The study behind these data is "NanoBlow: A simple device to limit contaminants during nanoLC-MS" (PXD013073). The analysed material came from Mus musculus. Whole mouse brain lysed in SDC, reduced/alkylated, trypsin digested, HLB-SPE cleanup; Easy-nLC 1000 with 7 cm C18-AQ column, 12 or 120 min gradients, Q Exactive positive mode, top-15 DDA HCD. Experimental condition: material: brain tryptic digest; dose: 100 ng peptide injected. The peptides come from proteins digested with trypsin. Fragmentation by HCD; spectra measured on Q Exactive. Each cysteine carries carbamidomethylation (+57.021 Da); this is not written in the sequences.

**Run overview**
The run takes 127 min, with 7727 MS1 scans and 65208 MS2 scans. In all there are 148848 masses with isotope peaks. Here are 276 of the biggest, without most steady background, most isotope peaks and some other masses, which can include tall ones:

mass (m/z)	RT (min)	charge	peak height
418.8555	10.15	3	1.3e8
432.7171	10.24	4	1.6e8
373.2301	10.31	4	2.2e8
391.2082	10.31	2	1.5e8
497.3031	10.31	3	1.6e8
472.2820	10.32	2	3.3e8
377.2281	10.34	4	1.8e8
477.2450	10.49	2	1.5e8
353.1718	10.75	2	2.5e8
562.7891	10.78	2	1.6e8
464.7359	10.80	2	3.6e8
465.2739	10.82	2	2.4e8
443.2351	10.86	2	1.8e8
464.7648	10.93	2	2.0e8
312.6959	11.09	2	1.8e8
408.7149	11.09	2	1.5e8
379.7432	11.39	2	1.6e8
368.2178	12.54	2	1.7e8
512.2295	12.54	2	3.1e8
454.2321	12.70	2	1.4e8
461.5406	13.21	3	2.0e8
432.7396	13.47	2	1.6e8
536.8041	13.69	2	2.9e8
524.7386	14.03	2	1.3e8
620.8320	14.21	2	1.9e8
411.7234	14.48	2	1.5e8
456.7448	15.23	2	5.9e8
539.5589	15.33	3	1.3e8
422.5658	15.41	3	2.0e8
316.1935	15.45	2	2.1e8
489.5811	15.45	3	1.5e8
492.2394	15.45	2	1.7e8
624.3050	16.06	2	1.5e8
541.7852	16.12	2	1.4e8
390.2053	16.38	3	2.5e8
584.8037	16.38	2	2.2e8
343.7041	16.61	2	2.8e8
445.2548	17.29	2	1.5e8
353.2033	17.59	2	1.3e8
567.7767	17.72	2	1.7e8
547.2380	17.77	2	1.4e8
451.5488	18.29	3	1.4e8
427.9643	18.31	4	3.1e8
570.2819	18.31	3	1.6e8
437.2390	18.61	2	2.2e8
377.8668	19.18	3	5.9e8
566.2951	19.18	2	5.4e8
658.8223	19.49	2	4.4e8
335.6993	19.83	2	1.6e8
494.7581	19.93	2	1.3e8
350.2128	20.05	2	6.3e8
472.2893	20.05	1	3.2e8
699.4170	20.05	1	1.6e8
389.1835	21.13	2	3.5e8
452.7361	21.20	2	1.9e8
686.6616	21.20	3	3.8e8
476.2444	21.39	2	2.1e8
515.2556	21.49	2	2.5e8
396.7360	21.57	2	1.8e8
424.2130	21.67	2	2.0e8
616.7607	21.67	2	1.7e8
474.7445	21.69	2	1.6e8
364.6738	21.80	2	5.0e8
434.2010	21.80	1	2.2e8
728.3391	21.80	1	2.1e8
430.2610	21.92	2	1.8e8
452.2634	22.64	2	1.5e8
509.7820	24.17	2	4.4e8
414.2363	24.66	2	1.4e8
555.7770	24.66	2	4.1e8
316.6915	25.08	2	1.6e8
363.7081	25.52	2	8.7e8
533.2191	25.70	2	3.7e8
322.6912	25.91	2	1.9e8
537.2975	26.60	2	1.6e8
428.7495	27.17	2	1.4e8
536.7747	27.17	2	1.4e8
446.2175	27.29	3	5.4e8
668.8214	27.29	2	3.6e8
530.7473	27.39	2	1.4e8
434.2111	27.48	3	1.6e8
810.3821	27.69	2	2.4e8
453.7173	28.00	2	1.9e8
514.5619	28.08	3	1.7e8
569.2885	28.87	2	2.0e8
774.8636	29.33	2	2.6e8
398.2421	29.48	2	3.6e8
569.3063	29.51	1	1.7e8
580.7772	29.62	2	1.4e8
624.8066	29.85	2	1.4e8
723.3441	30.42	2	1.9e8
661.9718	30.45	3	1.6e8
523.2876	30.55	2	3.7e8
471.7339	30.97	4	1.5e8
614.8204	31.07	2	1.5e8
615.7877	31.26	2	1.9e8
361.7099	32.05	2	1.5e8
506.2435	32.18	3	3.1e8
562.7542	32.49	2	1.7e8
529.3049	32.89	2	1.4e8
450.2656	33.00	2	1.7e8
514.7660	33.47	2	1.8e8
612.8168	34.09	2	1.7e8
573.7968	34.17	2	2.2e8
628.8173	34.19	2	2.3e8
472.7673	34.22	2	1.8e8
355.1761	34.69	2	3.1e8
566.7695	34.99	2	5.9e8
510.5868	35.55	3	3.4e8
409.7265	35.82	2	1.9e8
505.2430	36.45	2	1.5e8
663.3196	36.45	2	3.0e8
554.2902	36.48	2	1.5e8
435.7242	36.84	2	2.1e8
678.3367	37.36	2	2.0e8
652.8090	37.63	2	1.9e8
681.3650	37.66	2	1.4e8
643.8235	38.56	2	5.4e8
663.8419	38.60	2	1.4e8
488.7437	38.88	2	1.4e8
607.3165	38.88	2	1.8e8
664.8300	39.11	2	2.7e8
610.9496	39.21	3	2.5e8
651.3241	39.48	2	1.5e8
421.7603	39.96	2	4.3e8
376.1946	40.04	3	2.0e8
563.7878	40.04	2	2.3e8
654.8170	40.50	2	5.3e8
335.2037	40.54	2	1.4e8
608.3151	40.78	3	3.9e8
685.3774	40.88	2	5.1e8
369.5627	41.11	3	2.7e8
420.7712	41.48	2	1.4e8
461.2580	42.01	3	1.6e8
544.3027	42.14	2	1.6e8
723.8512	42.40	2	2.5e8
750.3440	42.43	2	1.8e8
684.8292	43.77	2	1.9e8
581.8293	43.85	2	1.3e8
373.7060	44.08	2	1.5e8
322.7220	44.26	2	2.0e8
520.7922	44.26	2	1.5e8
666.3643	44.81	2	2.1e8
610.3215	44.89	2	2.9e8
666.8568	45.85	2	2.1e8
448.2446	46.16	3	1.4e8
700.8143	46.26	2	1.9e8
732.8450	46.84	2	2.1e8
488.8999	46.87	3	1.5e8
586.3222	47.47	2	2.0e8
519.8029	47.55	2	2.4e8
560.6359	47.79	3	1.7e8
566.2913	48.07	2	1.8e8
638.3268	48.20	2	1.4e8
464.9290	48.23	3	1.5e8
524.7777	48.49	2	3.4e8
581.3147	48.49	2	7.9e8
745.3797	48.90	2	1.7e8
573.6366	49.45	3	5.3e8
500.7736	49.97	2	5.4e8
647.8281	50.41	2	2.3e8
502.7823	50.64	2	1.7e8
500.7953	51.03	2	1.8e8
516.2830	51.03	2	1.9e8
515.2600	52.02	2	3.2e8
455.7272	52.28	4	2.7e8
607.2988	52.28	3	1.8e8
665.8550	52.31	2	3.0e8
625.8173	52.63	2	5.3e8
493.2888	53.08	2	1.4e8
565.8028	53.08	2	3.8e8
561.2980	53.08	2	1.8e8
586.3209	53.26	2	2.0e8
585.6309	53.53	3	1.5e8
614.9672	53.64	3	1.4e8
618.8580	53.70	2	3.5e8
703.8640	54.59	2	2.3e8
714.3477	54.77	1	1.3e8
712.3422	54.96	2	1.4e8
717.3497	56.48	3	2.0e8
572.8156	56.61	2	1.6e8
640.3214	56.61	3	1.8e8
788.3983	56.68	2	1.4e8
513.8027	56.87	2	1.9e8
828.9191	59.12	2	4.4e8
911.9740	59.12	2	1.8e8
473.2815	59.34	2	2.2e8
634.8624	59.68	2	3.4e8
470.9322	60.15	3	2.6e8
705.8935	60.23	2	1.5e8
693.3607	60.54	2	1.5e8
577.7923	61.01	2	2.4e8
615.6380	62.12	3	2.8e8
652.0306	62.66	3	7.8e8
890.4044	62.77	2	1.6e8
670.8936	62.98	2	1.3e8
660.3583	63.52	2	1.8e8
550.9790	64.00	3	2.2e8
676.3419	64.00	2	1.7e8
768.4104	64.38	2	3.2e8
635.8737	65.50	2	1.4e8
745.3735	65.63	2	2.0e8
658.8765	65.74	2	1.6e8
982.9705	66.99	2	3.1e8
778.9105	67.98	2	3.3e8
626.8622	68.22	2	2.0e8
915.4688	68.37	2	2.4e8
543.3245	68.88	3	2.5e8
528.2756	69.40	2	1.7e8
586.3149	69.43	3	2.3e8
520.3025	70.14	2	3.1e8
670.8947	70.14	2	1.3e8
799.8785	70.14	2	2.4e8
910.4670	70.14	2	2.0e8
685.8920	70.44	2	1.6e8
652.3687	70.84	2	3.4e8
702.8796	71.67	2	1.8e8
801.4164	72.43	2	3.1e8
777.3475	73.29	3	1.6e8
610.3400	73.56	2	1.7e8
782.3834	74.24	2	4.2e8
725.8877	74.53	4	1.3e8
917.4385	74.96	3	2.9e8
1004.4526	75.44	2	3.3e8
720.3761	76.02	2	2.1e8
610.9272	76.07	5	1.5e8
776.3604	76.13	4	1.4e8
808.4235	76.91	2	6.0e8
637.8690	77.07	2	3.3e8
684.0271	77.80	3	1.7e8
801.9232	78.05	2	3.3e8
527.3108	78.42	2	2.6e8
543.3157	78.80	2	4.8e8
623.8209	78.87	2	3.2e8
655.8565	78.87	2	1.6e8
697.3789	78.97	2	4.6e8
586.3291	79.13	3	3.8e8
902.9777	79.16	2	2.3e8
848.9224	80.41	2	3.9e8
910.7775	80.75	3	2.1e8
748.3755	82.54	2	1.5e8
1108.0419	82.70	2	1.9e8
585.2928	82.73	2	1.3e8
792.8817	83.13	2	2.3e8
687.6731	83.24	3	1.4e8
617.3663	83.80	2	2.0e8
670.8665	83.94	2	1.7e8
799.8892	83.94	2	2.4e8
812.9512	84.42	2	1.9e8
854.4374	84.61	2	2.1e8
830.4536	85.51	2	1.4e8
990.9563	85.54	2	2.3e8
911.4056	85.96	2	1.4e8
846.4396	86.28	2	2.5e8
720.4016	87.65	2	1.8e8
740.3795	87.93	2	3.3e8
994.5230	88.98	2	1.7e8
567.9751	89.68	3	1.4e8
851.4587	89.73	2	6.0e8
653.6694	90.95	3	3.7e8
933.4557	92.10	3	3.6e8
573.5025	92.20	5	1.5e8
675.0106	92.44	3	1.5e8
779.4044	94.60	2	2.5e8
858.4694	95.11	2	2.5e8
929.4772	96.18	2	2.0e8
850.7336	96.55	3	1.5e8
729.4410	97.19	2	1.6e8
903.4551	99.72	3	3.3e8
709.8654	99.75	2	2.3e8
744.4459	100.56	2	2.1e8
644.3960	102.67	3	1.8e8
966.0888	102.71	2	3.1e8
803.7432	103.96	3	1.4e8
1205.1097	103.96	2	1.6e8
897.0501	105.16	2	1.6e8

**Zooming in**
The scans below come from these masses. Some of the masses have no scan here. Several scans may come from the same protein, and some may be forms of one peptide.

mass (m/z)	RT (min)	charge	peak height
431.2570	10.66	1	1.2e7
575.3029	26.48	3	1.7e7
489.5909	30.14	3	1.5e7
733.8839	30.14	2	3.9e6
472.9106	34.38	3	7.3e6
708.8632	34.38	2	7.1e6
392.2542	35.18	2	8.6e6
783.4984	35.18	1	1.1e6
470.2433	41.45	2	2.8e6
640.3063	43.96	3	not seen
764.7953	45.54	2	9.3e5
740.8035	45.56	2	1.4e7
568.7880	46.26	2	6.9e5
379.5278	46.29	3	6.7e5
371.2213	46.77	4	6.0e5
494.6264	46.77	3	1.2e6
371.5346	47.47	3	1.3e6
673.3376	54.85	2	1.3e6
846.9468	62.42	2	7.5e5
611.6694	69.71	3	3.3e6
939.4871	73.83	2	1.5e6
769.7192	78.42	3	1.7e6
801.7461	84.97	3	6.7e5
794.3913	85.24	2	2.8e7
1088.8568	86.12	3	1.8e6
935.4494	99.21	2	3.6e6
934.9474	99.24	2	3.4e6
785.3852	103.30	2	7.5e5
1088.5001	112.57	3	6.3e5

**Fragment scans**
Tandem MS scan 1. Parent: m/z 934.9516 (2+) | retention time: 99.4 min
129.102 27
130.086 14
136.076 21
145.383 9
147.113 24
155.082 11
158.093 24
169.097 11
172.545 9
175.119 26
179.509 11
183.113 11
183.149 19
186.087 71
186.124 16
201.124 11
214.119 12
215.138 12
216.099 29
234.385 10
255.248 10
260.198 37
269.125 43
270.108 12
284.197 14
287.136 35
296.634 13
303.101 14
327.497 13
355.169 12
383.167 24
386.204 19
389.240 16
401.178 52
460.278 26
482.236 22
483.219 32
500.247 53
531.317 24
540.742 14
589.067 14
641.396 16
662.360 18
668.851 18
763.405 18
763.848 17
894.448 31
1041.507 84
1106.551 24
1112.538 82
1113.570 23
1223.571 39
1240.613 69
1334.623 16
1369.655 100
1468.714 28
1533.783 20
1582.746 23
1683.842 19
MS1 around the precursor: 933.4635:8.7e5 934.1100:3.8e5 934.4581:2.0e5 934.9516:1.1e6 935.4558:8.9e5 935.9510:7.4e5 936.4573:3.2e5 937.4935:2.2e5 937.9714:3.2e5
Peak labels: 1369.655 is y12; 1041.507 is y9; 1112.538 is y10; 186.087 is b2; 1240.613 is y11; 500.247 is b5; 401.178 is b4; 269.125 is b3-H2O; 1223.571 is y11-NH3; 260.198 is y2; 287.136 is b3; 483.219 is b5-NH3; 894.448 is y8; 216.099 is int. TN; 1468.714 is y13; 129.102 is y1-H2O; 460.278 is y4; 147.113 is y1; 531.317 is y5; 158.093 is a2; 383.167 is b4-H2O; 1582.746 is y14; 482.236 is b5-H2O; 386.204 is int. ATNV; 662.360 is y6; 763.405 is y7; 186.124 is int. NV-CO; 389.240 is y3; 130.086 is y1-NH3; 214.119 is int. NV; 270.108 is b3-NH3
Candidates, best first: {"NATNVEQAFMTMAAEIK": "near certain, 99%"}
Protein: Ras-related protein Rab-1B (Rab1b, Q9D1G1)

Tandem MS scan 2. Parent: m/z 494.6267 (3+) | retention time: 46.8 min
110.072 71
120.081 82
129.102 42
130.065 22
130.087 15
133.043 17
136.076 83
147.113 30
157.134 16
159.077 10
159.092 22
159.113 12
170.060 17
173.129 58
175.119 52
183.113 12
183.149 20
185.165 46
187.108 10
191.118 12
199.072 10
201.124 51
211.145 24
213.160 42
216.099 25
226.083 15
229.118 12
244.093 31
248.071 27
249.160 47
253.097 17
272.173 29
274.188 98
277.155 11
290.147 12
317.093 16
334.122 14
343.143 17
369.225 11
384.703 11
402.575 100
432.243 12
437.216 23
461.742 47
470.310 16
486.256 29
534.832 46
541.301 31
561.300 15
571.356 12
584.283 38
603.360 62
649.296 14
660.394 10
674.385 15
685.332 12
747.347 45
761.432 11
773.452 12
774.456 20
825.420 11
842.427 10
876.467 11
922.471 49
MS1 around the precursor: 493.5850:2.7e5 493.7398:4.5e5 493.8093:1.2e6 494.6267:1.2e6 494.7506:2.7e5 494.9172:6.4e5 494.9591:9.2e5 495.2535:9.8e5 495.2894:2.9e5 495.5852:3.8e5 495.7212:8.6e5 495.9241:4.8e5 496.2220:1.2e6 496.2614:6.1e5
Peak labels: 402.575 is y10+++; 136.076 is imm Y; 110.072 is imm H; 603.360 is y10++; 175.119 is y1; 249.160 is a2; 534.832 is y9++; 470.310 is y8++; 571.356 is y5; 277.155 is b2
Candidates, best first: {"YLHEVLRPVISR": "very likely, 90%"}
Protein: RasGAP-activating-like protein 1 (Rasal1, Q9Z268)

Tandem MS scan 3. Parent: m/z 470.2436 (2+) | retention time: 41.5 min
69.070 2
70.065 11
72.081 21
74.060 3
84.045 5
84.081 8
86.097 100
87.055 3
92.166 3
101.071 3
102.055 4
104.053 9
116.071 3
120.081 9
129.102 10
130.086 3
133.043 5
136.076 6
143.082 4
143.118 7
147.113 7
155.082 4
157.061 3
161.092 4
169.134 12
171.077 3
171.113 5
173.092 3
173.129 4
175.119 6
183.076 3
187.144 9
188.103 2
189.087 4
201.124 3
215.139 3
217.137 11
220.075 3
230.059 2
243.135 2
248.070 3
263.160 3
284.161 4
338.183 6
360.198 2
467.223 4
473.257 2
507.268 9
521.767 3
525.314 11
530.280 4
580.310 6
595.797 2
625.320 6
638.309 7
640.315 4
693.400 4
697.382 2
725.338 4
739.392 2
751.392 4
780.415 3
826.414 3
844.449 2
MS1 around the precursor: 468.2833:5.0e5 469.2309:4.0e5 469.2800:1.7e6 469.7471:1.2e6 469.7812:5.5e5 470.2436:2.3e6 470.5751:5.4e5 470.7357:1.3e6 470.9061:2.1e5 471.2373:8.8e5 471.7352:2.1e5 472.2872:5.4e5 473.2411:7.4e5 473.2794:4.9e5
Peak labels: 86.097 is imm L/I; 104.053 is imm M; 120.081 is imm F; 507.268 is y4; 638.309 is y5; 175.119 is y1; 84.045 is imm Q-NH3; 751.392 is y6; 189.087 is b2; 284.161 is b3-H2O; 161.092 is a2; 171.077 is b2-H2O; 101.071 is imm Q; 74.060 is imm T; 360.198 is y3
Candidates, best first: {"STLMFGQR": "near certain, 99%"}
Protein: Kinesin heavy chain isoform 5C (Kif5c, P28738) (or a close relative)

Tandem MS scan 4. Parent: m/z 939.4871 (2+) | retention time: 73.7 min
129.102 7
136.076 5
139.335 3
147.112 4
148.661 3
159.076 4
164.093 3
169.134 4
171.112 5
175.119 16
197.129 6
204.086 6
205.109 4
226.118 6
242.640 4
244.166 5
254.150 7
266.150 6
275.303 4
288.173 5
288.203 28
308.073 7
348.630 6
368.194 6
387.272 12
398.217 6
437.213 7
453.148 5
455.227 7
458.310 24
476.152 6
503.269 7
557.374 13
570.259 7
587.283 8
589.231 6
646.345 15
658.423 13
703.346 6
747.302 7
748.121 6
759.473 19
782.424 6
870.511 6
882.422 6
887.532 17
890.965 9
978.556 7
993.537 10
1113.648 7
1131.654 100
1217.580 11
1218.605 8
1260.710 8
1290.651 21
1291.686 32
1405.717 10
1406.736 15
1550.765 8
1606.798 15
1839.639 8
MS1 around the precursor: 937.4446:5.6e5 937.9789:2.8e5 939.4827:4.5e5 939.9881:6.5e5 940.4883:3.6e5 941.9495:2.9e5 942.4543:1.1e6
Peak labels: 1131.654 is y10; 1291.686 is y11; 288.203 is y2; 458.310 is y4; 759.473 is y7; 887.532 is y8; 175.119 is y1; 1606.798 is y15; 646.345 is y11++; 658.423 is y6; 557.374 is y5; 387.272 is y3; 1405.717 is y12; 587.283 is b7; 254.150 is b3-H2O; 1113.648 is y10-H2O; 455.227 is b6-H2O; 747.302 is b8; 870.511 is y8-NH3; 368.194 is b5-H2O; 244.166 is a3; 171.112 is int. LG; 159.076 is b2
Candidates, best first: {"GTLGGSNCPFQTTVAVLR": "near certain, 99%"}
Protein: Heme oxygenase 2 (Hmox2, O70252)

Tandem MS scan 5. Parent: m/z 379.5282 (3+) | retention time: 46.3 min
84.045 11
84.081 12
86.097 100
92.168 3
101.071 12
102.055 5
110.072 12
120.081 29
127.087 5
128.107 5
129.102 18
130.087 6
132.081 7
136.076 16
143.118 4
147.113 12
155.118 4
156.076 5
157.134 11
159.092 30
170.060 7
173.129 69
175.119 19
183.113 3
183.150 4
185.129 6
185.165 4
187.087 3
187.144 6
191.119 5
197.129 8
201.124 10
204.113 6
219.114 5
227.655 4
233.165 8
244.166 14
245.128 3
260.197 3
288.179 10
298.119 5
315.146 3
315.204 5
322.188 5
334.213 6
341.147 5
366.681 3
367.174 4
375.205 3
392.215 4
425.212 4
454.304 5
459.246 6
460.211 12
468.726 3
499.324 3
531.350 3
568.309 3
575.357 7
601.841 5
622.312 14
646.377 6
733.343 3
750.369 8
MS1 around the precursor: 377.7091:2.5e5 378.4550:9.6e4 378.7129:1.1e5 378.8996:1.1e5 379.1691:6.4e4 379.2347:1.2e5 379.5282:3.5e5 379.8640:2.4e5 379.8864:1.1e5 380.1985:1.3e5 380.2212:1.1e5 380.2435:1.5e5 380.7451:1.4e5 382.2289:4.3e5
Peak labels: 173.129 is a2; 159.092 is imm W; 120.081 is imm F; 175.119 is y1; 136.076 is imm Y; 622.312 is y4; 110.072 is imm H; 101.071 is imm Q; 460.211 is y6-NH3++; 84.045 is imm Q-NH3; 201.124 is b2; 750.369 is y5; 459.246 is y3; 322.188 is y2; 367.174 is y5-NH3++; 468.726 is y6++; 733.343 is y5-NH3; 183.113 is b2-H2O
Candidates, best first: {"TVWQYHFR": "near certain, 99%"}
Protein: Tyrosine-protein phosphatase non-receptor type 11 (Ptpn11, P35235)

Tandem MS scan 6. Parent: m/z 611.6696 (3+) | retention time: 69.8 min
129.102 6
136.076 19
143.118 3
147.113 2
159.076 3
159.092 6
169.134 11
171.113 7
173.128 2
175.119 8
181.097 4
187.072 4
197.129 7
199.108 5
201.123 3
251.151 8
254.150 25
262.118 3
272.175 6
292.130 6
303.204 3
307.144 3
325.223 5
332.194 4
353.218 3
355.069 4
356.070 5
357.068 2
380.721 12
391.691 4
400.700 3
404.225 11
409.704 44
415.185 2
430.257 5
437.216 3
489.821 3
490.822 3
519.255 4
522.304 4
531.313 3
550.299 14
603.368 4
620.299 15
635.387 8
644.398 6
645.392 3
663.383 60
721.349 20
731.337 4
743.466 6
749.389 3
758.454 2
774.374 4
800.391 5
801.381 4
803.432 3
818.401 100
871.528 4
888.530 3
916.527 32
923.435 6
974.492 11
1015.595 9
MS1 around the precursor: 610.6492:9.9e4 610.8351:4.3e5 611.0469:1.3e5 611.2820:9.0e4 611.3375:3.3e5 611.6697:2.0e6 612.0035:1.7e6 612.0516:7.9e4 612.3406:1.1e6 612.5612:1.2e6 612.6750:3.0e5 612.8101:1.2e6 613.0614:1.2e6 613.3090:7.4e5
Peak labels: 818.401 is y7; 663.383 is b6; 409.704 is y7++; 916.527 is b9; 254.150 is int. PVG; 721.349 is y6; 620.299 is y5; 550.299 is b5; 380.721 is b7++; 404.225 is y3; 169.134 is int. PV-CO; 974.492 is y9; 1015.595 is b10; 251.151 is b2; 635.387 is a6; 175.119 is y1; 171.113 is int. GL; 197.129 is int. PV; 199.108 is int. PT; 800.391 is y7-H2O; 430.257 is b8++; 522.304 is a5; 801.381 is y7-NH3; 187.072 is int. EG; 332.194 is b6++; 181.097 is int. PT-H2O; 519.255 is y4; 353.218 is int. PVGV; 143.118 is int. GL-CO; 437.216 is b4; 159.076 is int. EG-CO; 400.700 is y7-H2O++; 888.530 is a9; 415.185 is int. PTTD
Candidates, best first: {"HLEGLLPVGVPTTDTQR": "near certain, 99%"}
Protein: Sodium-coupled neutral amino acid transporter 3 (Slc38a3, Q9DCP2)

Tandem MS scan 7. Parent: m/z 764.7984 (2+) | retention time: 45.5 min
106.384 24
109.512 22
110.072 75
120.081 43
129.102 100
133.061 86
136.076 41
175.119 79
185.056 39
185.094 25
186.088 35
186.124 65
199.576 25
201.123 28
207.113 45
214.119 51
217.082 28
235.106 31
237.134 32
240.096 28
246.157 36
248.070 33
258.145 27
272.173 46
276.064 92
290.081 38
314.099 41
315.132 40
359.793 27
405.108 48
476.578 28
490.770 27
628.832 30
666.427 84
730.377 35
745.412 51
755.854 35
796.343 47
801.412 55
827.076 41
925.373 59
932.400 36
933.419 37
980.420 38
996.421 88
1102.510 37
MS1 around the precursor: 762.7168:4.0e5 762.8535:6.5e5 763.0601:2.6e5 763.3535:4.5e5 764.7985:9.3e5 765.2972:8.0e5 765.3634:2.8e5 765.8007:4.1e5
Peak labels: 276.064 is b2; 996.421 is y8; 175.119 is y1; 925.373 is y7; 405.108 is b3; 796.343 is y6; 315.132 is int. AEN; 246.157 is y2; 248.070 is a2
Candidates, best first: {"DCEQAENW(+31.99)M(+15.99)AAR": "very likely, 85%", "another sequence or form": "long shot, 15%"}
Protein: Spectrin alpha chain, non-erythrocytic 1 (Sptan1, P16546)

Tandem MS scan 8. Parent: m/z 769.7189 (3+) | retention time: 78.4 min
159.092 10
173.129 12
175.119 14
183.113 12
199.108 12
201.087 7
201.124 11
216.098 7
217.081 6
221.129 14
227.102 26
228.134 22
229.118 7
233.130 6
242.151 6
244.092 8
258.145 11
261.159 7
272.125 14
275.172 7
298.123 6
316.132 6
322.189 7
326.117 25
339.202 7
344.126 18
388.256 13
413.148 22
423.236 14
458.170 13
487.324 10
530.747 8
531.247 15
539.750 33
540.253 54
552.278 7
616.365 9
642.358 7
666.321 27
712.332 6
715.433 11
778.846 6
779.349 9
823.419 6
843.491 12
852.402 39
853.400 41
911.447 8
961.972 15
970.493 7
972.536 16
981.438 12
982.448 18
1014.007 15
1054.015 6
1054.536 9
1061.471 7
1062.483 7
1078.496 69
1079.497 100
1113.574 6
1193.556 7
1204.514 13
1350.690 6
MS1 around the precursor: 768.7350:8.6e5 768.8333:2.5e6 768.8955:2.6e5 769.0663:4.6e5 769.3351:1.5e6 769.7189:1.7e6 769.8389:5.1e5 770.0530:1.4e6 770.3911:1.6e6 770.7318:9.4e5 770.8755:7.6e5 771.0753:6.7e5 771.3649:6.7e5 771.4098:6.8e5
Peak labels: 972.536 is y8; 961.972 is y17++; 272.125 is b3; 388.256 is y3; 1204.514 is b12-H2O; 843.491 is y7; 258.145 is y2-NH3; 715.433 is y6; 487.324 is y4; 616.365 is y5; 911.447 is y16++; 275.172 is y2; 201.087 is b2; 1350.690 is y12
Candidates, best first: {"EAALTNEEVGADLEQVEVLQK with a sodium ion in place of a proton (+21.982 Da); the site is not settled": "very likely, 90%"}
Protein: Spectrin alpha chain, non-erythrocytic 1 (Sptan1, P16546)

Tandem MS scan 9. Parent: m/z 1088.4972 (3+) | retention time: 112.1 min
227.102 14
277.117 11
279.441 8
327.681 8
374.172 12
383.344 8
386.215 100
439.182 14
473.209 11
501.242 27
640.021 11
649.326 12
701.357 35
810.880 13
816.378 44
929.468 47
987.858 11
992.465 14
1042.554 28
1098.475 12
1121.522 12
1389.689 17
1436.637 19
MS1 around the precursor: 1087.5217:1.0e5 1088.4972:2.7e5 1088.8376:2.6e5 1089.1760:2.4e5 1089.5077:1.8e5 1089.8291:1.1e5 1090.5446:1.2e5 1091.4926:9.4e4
Peak labels: 386.215 is y3; 929.468 is y8; 816.378 is y7; 701.357 is y6; 1042.554 is y9; 501.242 is y4; 1436.637 is b13; 1389.689 is y12; 992.465 is b9; 227.102 is int. EP; 439.182 is int. EPDP; 374.172 is int. PEF; 1121.522 is b10; 649.326 is b6; 277.117 is int. EF; 473.209 is int. DLPM(+15.99)
Candidates, best first: {"SLGYDLPM(+15.99)VEEGEPDPEFEAILDTVDPNR": "very likely, 90%"}
Protein: Spectrin alpha chain, non-erythrocytic 1 (Sptan1, P16546)

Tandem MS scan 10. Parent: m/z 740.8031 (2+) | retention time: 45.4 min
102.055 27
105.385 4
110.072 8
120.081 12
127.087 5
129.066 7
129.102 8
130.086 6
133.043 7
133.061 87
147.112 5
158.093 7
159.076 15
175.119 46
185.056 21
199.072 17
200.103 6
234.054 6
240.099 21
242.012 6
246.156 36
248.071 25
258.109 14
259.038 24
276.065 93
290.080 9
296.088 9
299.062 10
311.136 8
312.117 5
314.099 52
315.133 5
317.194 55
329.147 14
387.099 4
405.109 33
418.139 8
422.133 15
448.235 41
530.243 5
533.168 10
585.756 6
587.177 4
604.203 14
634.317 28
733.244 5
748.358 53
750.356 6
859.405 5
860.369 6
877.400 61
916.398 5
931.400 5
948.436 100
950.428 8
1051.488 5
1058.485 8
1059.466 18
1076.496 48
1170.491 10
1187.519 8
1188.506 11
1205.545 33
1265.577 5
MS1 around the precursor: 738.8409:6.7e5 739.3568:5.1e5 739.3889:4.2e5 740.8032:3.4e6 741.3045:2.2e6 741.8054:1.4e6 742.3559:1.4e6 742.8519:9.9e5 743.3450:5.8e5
Against scan 7, this peptide measures about 47.99 Da lighter. Shared peaks include scan 7's b2, b3, y1 and y2. Shifted by that mass: scan 7's y6 to 748.358, y7 to 877.400, y8 to 948.436.
Peak labels: 948.436 is y8; 276.065 is b2; 877.400 is y7; 317.194 is y3; 748.358 is y6; 1076.496 is y9; 175.119 is y1; 448.235 is y4; 246.156 is y2; 1205.545 is y10; 405.109 is b3; 634.317 is y5; 102.055 is imm E; 248.071 is a2; 240.099 is int. EQ-H2O; 1059.466 is y9-NH3; 329.147 is int. EQA; 604.203 is b5; 258.109 is int. EQ; 1188.506 is y10-NH3; 533.168 is b4; 290.080 is int. CE; 311.136 is int. EQA-H2O; 1058.485 is y9-H2O; 418.139 is int. CEQ; 1187.519 is y10-H2O; 133.043 is imm C(cam); 158.093 is y1-NH3; 860.369 is y7-NH3; 200.103 is int. QA; 315.133 is int. AEN; 530.243 is y9-NH3++; 733.244 is b6; 587.177 is b5-NH3; 387.099 is b3-H2O
Candidates, best first: {"DCEQAENWMAAR": "near certain, 99%"}
Protein: Spectrin alpha chain, non-erythrocytic 1 (Sptan1, P16546)

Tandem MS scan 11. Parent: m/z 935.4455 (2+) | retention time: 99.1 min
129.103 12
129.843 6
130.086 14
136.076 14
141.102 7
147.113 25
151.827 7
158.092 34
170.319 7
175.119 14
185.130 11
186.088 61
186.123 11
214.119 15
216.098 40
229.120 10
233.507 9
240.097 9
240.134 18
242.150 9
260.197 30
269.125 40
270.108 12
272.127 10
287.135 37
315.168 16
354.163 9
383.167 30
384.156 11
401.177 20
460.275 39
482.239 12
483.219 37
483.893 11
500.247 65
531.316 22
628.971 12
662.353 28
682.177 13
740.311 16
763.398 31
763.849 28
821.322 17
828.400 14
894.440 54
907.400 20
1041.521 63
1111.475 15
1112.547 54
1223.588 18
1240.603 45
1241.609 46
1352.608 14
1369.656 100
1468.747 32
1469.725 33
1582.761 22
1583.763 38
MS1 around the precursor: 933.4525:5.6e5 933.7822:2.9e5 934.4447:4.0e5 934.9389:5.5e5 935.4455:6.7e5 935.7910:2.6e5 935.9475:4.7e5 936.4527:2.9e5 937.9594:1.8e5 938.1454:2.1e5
Peak labels: 1369.656 is y12; 500.247 is b5; 1041.521 is y9; 186.088 is b2; 894.440 is y8; 1112.547 is y10; 1241.609 is y11 iso1; 1240.603 is y11; 269.125 is b3-H2O; 216.098 is int. TN; 460.275 is y4; 1583.763 is y14 iso1; 287.135 is b3; 483.219 is b5-NH3; 158.092 is a2; 763.398 is y7; 260.197 is y2; 383.167 is b4-H2O; 662.353 is y6; 147.113 is y1; 1582.761 is y14; 531.316 is y5; 401.177 is b4; 1223.588 is y11-NH3; 740.311 is b7-NH3; 315.168 is int. TNV; 214.119 is int. NV; 1352.608 is y12-NH3; 130.086 is y1-NH3; 270.108 is b3-NH3; 482.239 is b5-H2O; 129.103 is y1-H2O; 384.156 is b4-NH3; 186.123 is int. NV-CO; 272.127 is int. AAE; 229.120 is int. VE
Candidates, best first: {"NATNVEQAFMTMAAEIK selected as M+1": "very likely, 90%"}
Protein: Ras-related protein Rab-1B (Rab1b, Q9D1G1)

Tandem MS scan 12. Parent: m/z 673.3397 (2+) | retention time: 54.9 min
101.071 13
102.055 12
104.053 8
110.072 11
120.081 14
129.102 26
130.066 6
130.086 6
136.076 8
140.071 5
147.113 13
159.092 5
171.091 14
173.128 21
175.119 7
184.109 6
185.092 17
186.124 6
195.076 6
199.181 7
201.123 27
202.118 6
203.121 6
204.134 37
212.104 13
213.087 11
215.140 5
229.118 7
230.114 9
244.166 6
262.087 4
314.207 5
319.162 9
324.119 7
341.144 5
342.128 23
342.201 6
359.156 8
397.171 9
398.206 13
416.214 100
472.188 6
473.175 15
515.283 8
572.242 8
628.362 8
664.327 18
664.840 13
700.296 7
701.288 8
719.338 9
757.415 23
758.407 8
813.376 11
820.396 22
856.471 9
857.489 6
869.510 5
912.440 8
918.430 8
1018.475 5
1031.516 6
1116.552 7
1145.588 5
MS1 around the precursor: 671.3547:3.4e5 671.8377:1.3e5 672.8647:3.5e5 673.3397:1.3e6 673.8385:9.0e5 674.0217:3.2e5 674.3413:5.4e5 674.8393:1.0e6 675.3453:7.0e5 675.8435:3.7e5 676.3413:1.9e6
Peak labels: 416.214 is y4; 204.134 is y2; 201.123 is int. VE-CO; 129.102 is y1-H2O; 757.415 is y7; 342.128 is b3-NH3; 664.327 is parent-H2O++; 473.175 is b4-NH3; 212.104 is b2-H2O; 147.113 is y1; 101.071 is a1; 398.206 is y4-H2O; 102.055 is imm E; 813.376 is b7-H2O; 213.087 is b2-NH3; 319.162 is y3; 230.114 is b2; 856.471 is y8; 515.283 is y5; 359.156 is b3; 572.242 is b5-NH3; 701.288 is b6-NH3; 628.362 is y6; 104.053 is imm M; 229.118 is int. VE; 700.296 is b6-H2O; 1116.552 is y10; 130.086 is y1-NH3; 186.124 is y2-H2O; 202.118 is a2; 472.188 is b4-H2O; 342.201 is int. VEL; 341.144 is b3-H2O
Candidates, best first: {"QTEMVELVPN(+0.98)GK": "near certain, 99%"}
Protein: Sodium-coupled neutral amino acid transporter 3 (Slc38a3, Q9DCP2)

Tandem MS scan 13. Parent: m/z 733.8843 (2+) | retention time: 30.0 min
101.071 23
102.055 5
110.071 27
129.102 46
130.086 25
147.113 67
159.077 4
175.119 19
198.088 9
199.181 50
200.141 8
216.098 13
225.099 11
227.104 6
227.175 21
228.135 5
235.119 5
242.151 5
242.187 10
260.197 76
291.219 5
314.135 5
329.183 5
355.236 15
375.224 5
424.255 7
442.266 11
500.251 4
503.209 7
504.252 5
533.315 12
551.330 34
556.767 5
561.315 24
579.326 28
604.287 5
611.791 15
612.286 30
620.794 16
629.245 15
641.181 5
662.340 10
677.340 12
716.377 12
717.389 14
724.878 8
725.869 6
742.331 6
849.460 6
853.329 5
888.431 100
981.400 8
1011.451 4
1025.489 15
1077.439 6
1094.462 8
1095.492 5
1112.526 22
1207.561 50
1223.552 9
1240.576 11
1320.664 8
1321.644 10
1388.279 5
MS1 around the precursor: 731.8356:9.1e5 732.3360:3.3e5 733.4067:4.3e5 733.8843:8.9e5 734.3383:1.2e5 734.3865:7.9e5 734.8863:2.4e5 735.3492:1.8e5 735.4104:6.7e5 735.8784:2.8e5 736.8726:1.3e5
Peak labels: 888.431 is y8; 260.197 is y2; 147.113 is y1; 1207.561 is b11; 199.181 is a2; 129.102 is y1-H2O; 551.330 is a5; 612.286 is y11-NH3++; 579.326 is b5; 110.071 is imm H; 130.086 is y1-NH3; 561.315 is b5-H2O; 101.071 is imm Q; 1112.526 is y10; 227.175 is b2; 620.794 is y11++; 355.236 is b3; 629.245 is int. PESAED; 611.791 is y11-H2O++; 1025.489 is y9; 216.098 is int. QS; 677.340 is y12++; 1240.576 is y11; 225.099 is int. SH; 442.266 is b4; 662.340 is y6; 242.187 is y2-H2O; 198.088 is int. QS-H2O; 1223.552 is y11-NH3; 724.878 is parent-H2O++; 424.255 is b4-H2O; 227.104 is int. PE; 375.224 is y3; 314.135 is int. PES; 604.287 is b11++; 1095.492 is y10-NH3; 242.151 is int. IQ; 329.183 is int. IQS; 102.055 is imm E; 235.119 is int. HP; 556.767 is y10++; 159.077 is int. SA
Candidates, best first: {"LIQSHPESAEDLK": "near certain, 99%"}
Protein: Spectrin alpha chain, non-erythrocytic 1 (Sptan1, P16546)

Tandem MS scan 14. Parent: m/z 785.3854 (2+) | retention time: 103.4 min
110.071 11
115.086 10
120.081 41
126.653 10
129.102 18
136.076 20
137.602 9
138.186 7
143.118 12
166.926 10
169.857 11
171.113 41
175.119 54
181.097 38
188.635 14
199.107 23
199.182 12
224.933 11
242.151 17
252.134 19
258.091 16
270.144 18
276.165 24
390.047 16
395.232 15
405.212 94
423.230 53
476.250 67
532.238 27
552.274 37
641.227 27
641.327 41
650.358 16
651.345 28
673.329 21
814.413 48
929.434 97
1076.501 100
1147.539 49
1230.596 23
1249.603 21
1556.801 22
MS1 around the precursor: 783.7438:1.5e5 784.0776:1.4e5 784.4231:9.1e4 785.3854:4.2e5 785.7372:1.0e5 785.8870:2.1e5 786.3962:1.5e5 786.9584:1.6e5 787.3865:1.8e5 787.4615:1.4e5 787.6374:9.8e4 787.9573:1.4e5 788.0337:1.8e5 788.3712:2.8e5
Peak labels: 1076.501 is y8; 929.434 is y7; 405.212 is b4-H2O; 476.250 is b5-H2O; 175.119 is y1; 423.230 is b4; 1147.539 is b10; 814.413 is y6; 120.081 is imm F; 641.327 is b6; 171.113 is int. PT-CO; 181.097 is int. PT-H2O; 552.274 is y4; 651.345 is y5; 532.238 is int. PTAFD; 276.165 is y2; 1230.596 is y10-H2O; 199.107 is int. PT; 673.329 is y11++; 136.076 is imm Y; 252.134 is int. PTA-H2O; 270.144 is int. PTA
Candidates, best first: {"E(-18.01)LPTAFDYVEFTR": "toss-up, 45%", "ELPT(-18.01)AFDYVEFTR": "toss-up, 40%"}
Protein: Spectrin alpha chain, non-erythrocytic 1 (Sptan1, P16546)

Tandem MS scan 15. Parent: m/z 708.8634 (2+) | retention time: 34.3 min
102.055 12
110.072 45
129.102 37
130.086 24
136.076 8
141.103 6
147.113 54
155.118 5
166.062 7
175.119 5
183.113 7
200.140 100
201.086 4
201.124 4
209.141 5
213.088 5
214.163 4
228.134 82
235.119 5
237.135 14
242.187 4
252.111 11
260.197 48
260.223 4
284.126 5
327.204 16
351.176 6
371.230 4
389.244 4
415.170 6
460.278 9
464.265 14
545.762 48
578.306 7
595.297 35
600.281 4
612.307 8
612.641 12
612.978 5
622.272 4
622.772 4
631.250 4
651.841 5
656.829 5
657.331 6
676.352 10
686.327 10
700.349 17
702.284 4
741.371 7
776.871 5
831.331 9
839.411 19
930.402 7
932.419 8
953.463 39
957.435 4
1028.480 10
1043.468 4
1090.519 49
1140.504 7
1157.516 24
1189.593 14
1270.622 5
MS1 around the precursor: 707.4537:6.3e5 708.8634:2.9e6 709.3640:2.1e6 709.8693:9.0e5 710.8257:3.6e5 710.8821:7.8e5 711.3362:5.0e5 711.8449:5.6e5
Peak labels: 200.140 is a2; 228.134 is b2; 147.113 is y1; 1090.519 is y9; 260.197 is y2; 545.762 is y9++; 110.072 is imm H; 953.463 is y8; 129.102 is y1-H2O; 595.297 is y10++; 130.086 is y1-NH3; 1157.516 is b10; 839.411 is y7; 700.349 is parent-NH3++; 327.204 is b3; 237.135 is int. VH; 1189.593 is y10; 464.265 is b4; 102.055 is imm E; 252.111 is int. HN; 676.352 is y6; 1028.480 is b9; 460.278 is y4; 136.076 is imm Y; 578.306 is b5; 741.371 is b6; 1140.504 is b10-NH3; 351.176 is int. VHN; 651.841 is y11++; 209.141 is int. VH-CO; 1270.622 is b11; 242.187 is y2-H2O; 201.086 is int. EA; 389.244 is y3; 371.230 is y3-H2O; 957.435 is b8
Candidates, best first: {"NIVHNYSEAEIK": "near certain, 99%"}
Protein: Epsin-1 (Epn1, Q80VP1) (or a close relative)

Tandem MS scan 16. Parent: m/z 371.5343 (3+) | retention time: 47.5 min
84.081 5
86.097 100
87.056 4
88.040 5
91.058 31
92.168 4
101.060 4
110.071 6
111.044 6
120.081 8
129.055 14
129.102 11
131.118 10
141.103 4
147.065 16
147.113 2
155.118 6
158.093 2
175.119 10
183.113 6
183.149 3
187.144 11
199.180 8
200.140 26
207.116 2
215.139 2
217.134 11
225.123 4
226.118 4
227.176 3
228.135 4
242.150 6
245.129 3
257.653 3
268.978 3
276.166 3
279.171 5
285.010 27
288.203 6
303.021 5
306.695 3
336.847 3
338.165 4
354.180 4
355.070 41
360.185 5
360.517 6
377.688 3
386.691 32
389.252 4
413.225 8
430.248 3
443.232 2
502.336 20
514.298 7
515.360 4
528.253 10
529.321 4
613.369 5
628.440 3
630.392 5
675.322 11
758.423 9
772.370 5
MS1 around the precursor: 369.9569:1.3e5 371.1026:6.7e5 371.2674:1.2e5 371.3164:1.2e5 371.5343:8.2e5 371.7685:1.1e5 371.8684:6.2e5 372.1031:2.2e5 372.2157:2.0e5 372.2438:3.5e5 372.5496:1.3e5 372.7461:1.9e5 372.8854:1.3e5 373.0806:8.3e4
Peak labels: 86.097 is imm L/I; 386.691 is y6++; 200.140 is a2; 675.322 is y5; 217.134 is int. PF-CO; 175.119 is y1; 528.253 is y4; 413.225 is y3; 199.180 is int. IL-CO; 120.081 is imm F; 110.071 is imm H; 88.040 is imm D; 772.370 is y6; 87.056 is a1; 228.135 is b2; 338.165 is y5++; 245.129 is int. PF; 377.688 is y6-H2O++; 276.166 is y2; 227.176 is int. IL; 207.116 is y3++; 443.232 is y7++; 158.093 is y1-NH3
Candidates, best first: {"NILPFDHTR": "near certain, 99%"}
Protein: Tyrosine-protein phosphatase non-receptor type 11 (Ptpn11, P35235)

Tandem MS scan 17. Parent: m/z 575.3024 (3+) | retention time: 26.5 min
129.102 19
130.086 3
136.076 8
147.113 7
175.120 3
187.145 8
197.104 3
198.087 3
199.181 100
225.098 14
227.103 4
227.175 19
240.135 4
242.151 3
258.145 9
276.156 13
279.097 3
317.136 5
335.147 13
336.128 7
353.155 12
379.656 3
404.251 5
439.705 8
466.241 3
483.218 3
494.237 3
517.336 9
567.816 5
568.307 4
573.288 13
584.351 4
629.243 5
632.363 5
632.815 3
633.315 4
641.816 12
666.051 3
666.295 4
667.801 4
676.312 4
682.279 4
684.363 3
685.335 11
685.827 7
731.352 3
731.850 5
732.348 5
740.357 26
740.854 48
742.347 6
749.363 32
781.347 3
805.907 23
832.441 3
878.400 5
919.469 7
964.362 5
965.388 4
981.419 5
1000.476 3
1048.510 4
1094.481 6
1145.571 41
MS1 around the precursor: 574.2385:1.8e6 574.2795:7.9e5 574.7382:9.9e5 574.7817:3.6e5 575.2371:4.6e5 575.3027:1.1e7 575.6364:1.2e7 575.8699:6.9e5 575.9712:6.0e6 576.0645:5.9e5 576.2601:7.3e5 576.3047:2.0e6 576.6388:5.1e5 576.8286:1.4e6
Relative to scan 13, this peptide measures about 257.13 Da heavier. Shared peaks include that scan's b2 and y1. Shifted by that mass, divided by the ion's charge: that scan's y2 to 517.336 (y4 here), y3 to 632.363 (y5 here), y6 to 919.469 (y8 here), y8 to 1145.571 (y10 here), y10++ to 685.335 (y12++ here).
Peak labels: 199.181 is a2; 740.854 is y13-NH3++; 1145.571 is y10; 749.363 is y13++; 740.357 is y13-H2O++; 805.907 is y14++; 227.175 is b2; 129.102 is y1-H2O; 225.098 is int. SH; 335.147 is int. QSH-H2O; 573.288 is y10++; 276.156 is y2; 641.816 is y11++; 353.155 is int. QSH; 685.335 is y12++; 517.336 is y4; 258.145 is y2-H2O; 147.113 is y1; 919.469 is y8; 629.243 is int. PESAED; 404.251 is y3; 632.363 is y5; 227.103 is int. PE; 633.315 is y11-H2O++ iso1; 1048.510 is y9; 242.151 is int. IQ; 832.441 is y7; 197.104 is int. SH-CO; 466.241 is int. IQSH; 632.815 is y11-H2O++; 130.086 is y1-NH3
Candidates, best first: {"LIQSHPESAEDLKEK": "near certain, 99%"}
Protein: Spectrin alpha chain, non-erythrocytic 1 (Sptan1, P16546)
Likely co-fragmented peptide: GESPVDYDGGR (2+), giving 175.120 is y1; 682.279 is y6; 781.347 is y7; 878.400 is y8; 1094.481 is y10

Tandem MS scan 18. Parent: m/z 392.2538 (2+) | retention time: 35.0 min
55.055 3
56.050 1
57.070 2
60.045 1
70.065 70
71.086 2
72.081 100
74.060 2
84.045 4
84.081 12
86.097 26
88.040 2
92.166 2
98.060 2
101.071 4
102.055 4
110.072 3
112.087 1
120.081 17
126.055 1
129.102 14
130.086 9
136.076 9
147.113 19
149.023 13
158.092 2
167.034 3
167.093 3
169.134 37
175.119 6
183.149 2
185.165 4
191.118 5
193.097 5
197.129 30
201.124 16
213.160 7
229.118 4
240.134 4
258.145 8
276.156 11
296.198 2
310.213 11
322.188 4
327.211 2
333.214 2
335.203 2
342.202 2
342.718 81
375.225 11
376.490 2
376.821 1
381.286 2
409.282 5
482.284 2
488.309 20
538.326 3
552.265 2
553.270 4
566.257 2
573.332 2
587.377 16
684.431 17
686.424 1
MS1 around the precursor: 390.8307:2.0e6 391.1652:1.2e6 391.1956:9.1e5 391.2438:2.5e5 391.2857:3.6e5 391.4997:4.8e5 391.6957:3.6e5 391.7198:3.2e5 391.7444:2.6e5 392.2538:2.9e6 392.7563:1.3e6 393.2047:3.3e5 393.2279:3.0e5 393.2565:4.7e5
Peak labels: 72.081 is imm V; 342.718 is y6++; 70.065 is imm P; 169.134 is a2; 197.129 is b2; 86.097 is imm L/I; 488.309 is y4; 147.113 is y1; 684.431 is y6; 587.377 is y5; 201.124 is int. VE-CO; 129.102 is y1-H2O; 84.081 is imm K-NH3; 375.225 is y3; 310.213 is int. PVI; 276.156 is y2; 130.086 is y1-NH3; 258.145 is y2-H2O; 213.160 is int. VI; 409.282 is b4; 185.165 is int. VI-CO; 102.055 is imm E; 229.118 is int. VE; 84.045 is imm E-H2O; 538.326 is int. PVIVE; 296.198 is b3; 381.286 is a4; 342.202 is int. IVE
Candidates, best first: {"VPVIVEK": "near certain, 99%"}
Protein: Gamma-aminobutyric acid receptor-associated protein-like 2 (Gabarapl2, P60521) (or a close relative)

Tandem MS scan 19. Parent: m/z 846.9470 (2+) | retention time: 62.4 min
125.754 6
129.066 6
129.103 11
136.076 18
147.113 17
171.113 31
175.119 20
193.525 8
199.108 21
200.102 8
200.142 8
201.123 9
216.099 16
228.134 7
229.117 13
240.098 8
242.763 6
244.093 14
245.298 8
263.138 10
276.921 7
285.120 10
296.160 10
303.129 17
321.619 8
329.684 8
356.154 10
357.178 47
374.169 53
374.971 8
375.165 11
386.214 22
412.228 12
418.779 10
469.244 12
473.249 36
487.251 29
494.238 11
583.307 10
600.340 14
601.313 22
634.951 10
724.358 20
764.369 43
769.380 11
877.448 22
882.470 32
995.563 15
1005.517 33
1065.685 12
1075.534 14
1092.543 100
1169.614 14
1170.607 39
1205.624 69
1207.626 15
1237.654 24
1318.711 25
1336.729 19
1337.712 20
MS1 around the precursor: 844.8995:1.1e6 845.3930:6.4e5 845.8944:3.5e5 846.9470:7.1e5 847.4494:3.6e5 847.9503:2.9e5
Peak labels: 357.178 is b3; 882.470 is y7; 1318.711 is y11-H2O; 1237.654 is y10; 1336.729 is y11; 147.113 is y1; 995.563 is y8; 229.117 is b2; 412.228 is y3; 769.380 is y6; 129.103 is y1-H2O; 201.123 is a2
Candidates, best first: {"IDQVNQLLELDHQK": "very likely, 95%"}
Protein: COP9 signalosome complex subunit 2 (Cops2, P61202)
Likely co-fragmented peptide: SSQALLSQLYQSPNR (2+), giving 175.119 is y1; 303.129 is b3; 374.169 is b4; 386.214 is y3; 473.249 is y4; 487.251 is b5; 600.340 is b6; 764.369 is y6; 877.448 is y7; 1005.517 is y8; 1092.543 is y9; 1205.624 is y10

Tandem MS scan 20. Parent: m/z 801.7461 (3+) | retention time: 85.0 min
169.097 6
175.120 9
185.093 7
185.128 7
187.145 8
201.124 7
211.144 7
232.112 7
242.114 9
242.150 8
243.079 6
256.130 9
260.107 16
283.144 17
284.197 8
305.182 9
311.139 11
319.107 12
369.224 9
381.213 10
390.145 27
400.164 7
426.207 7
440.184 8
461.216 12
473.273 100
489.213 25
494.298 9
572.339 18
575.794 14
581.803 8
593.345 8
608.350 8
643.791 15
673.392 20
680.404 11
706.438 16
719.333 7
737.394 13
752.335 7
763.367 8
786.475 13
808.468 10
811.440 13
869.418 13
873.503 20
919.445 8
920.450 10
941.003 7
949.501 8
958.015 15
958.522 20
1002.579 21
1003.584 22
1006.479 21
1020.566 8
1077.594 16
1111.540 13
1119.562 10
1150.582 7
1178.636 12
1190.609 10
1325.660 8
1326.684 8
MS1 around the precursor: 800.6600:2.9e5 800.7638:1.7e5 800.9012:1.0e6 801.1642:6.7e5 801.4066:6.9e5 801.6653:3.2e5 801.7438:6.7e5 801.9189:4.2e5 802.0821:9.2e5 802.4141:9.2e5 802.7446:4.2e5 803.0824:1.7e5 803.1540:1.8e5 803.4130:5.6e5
Peak labels: 473.273 is y5; 390.145 is int. CSAA; 489.213 is b5; 958.522 is y19++ iso1; 873.503 is y9; 673.392 is y7; 572.339 is y6; 1077.594 is y11; 260.107 is b2; 958.015 is y19++; 786.475 is y8; 869.418 is b9; 461.216 is a5; 1178.636 is y12; 319.107 is int. CSA; 381.213 is int. PPSV; 256.130 is int. PAS; 494.298 is int. PPSVL; 305.182 is y3; 949.501 is y19-NH3++; 1020.566 is y10; 752.335 is b8-H2O; 400.164 is b4-H2O; 232.112 is a2; 185.093 is int. PS; 201.124 is y2-NH3; 169.097 is int. AP
Candidates, best first: {"VCSAAPPSVLNETGFSLTVPASAK": "near certain, 99%"}
Protein: Reticulon-3 (Rtn3, Q9ES97)

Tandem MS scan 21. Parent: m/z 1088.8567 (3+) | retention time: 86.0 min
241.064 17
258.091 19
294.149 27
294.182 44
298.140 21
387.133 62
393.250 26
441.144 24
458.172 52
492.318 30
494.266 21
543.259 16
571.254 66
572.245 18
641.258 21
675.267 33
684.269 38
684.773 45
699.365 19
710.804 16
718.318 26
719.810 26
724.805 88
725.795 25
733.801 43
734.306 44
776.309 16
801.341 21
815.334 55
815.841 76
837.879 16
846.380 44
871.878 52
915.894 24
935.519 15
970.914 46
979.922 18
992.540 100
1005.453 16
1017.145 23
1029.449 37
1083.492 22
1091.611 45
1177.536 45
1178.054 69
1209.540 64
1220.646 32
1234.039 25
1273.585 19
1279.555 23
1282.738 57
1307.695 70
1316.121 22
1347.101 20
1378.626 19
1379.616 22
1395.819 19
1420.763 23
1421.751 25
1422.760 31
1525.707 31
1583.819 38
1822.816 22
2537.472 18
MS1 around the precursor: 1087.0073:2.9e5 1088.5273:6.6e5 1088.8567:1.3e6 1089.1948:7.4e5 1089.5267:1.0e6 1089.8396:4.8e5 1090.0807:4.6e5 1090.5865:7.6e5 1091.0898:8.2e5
Peak labels: 992.540 is y9; 1307.695 is y12; 1091.611 is y10; 294.182 is y2; 1583.819 is y14; 1220.646 is y11; 492.318 is y4; 393.250 is y3; 1017.145 is y27+++; 1420.763 is y13; 1379.616 is b12; 1378.626 is y24++; 935.519 is y8
Candidates, best first: {"LTPPVQEEMGHCDSVYLSEVGDTQVVVFK selected as M+1": "likely, 70%", "LTPPVQ(+0.98)EEMGHCDSVYLSEVGDTQVVVFK": "long shot, 10%", "another sequence or form": "long shot, 20%"}
Protein: T-complex protein 1 subunit theta (Cct8, P42932), if the peptide is right

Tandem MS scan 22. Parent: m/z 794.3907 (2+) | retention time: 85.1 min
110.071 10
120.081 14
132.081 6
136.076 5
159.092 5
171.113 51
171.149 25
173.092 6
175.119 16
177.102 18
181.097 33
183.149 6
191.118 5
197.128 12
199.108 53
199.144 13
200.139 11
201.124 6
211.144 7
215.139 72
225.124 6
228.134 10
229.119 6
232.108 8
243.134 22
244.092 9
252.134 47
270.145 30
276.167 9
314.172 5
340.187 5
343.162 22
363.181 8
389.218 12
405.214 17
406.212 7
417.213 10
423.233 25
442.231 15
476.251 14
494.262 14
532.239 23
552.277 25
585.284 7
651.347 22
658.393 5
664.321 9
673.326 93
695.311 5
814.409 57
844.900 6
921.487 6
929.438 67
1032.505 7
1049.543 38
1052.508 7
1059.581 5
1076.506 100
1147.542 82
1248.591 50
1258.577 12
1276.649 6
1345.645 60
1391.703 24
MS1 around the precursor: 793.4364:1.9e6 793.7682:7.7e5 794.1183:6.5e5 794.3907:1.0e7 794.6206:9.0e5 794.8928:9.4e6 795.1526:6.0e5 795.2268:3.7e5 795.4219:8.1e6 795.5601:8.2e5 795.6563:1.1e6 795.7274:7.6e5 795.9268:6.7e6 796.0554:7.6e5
Peak labels: 1076.506 is y8; 673.326 is y11++; 1147.542 is y9; 215.139 is a2; 929.438 is y7; 1345.645 is y11; 814.409 is y6; 199.108 is int. PT; 171.113 is int. PT-CO; 1248.591 is y10; 252.134 is int. PTA-H2O; 181.097 is int. PT-H2O; 270.145 is int. PTA; 423.233 is y3; 552.277 is y4; 532.239 is int. PTAFD; 651.347 is y5; 243.134 is b2; 175.119 is y1; 494.262 is b5-H2O; 120.081 is imm F; 417.213 is int. PTAF; 664.321 is y11-H2O++; 276.167 is y2; 211.144 is int. LP; 406.212 is y3-NH3; 201.124 is int. VE-CO; 225.124 is b2-H2O; 183.149 is int. LP-CO; 229.119 is int. VE; 173.092 is int. TA; 340.187 is b3; 136.076 is imm Y
Candidates, best first: {"ELPTAFDYVEFTR": "near certain, 99%"}
Protein: Spectrin alpha chain, non-erythrocytic 1 (Sptan1, P16546)

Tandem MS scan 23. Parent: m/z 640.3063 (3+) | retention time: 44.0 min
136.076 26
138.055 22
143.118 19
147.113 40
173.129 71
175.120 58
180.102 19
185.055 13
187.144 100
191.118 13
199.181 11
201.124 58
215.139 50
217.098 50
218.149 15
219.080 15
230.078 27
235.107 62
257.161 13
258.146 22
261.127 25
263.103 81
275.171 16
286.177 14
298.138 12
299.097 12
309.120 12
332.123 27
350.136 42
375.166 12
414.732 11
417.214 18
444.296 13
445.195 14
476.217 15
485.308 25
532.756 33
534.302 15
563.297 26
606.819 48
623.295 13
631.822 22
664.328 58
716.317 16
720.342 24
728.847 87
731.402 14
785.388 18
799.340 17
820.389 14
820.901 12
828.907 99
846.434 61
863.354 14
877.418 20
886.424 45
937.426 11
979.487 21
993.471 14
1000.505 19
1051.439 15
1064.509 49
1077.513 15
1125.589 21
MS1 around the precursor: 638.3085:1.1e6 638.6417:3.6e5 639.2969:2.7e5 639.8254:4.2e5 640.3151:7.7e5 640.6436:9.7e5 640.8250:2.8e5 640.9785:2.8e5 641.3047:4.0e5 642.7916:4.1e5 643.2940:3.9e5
Peak labels: 828.907 is y14++; 728.847 is y12++; 263.103 is b2; 173.129 is int. SL-CO; 235.107 is a2; 664.328 is y11++; 201.124 is int. SL; 606.819 is y10++; 886.424 is y15++; 350.136 is b3; 147.113 is y1; 332.123 is b3-H2O; 563.297 is y9++; 485.308 is y4; 720.342 is y12-NH3++; 258.146 is y2-NH3; 1125.589 is y9; 877.418 is y15-H2O++; 785.388 is y13++; 275.171 is y2; 445.195 is int. DSLE; 820.389 is y14-NH3++; 257.161 is y2-H2O
Candidates, best first: {"FDSLEDSPEEREPLQK": "near certain, 99%"}
Protein: Succinate dehydrogenase assembly factor 4, mitochondrial (Sdhaf4, Q8BTE0)

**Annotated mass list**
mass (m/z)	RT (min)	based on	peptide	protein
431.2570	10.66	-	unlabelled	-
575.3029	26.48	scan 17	LIQSHPESAEDLKEK	Sptan1
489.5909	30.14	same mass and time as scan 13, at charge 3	LIQSHPESAEDLK	Sptan1
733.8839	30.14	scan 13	LIQSHPESAEDLK	Sptan1
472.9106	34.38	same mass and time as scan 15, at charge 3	NIVHNYSEAEIK	Epn1 (or a close relative)
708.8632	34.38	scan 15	NIVHNYSEAEIK	Epn1 (or a close relative)
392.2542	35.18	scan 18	VPVIVEK	Gabarapl2 (or a close relative)
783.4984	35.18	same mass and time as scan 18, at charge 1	VPVIVEK	Gabarapl2 (or a close relative)
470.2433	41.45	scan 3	STLMFGQR	Kif5c (or a close relative)
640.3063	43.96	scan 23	FDSLEDSPEEREPLQK	Sdhaf4
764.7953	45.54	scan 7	DCEQAENW(+31.99)M(+15.99)AAR	Sptan1
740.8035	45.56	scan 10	DCEQAENWMAAR	Sptan1
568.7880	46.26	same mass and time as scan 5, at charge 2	TVWQYHFR	Ptpn11
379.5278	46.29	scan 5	TVWQYHFR	Ptpn11
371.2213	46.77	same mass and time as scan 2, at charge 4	YLHEVLRPVISR	Rasal1
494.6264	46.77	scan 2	YLHEVLRPVISR	Rasal1
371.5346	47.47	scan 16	NILPFDHTR	Ptpn11
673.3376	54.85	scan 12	QTEMVELVPN(+0.98)GK	Slc38a3
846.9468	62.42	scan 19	IDQVNQLLELDHQK	Cops2
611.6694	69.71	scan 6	HLEGLLPVGVPTTDTQR	Slc38a3
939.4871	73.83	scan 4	GTLGGSNCPFQTTVAVLR	Hmox2
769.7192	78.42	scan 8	EAALTNEEVGADLEQVEVLQK, carrying a sodium ion in place of a proton (+21.982 Da) at an undetermined site	Sptan1
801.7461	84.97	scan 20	VCSAAPPSVLNETGFSLTVPASAK	Rtn3
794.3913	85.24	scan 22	ELPTAFDYVEFTR	Sptan1
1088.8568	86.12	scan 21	LTPPVQEEMGHCDSVYLSEVGDTQVVVFK selected as M+1 (uncertain)	Cct8, if the peptide is right
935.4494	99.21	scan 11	NATNVEQAFMTMAAEIK selected as M+1	Rab1b
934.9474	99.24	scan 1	NATNVEQAFMTMAAEIK	Rab1b
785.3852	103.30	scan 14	E(-18.01)LPTAFDYVEFTR (site uncertain)	Sptan1
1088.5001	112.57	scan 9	SLGYDLPM(+15.99)VEEGEPDPEFEAILDTVDPNR	Sptan1

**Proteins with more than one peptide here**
- Scans 5 and 16: 2 peptides of Tyrosine-protein phosphatase non-receptor type 11 (Ptpn11, P35235). These scans cover residues 281-289 and 414-421 of its 593 residues.
- Scans 6 and 12: 2 peptides of Sodium-coupled neutral amino acid transporter 3 (Slc38a3, Q9DCP2). These scans cover residues 6-34 of its 505 residues.
- Scans 7, 8, 9, 10, 13, 14, 17 and 22: 6 peptides of Spectrin alpha chain, non-erythrocytic 1 (Sptan1, P16546). These scans cover residues 1111-1131, 1299-1313, 1453-1464, 2354-2382 and 2455-2467 of its 2472 residues.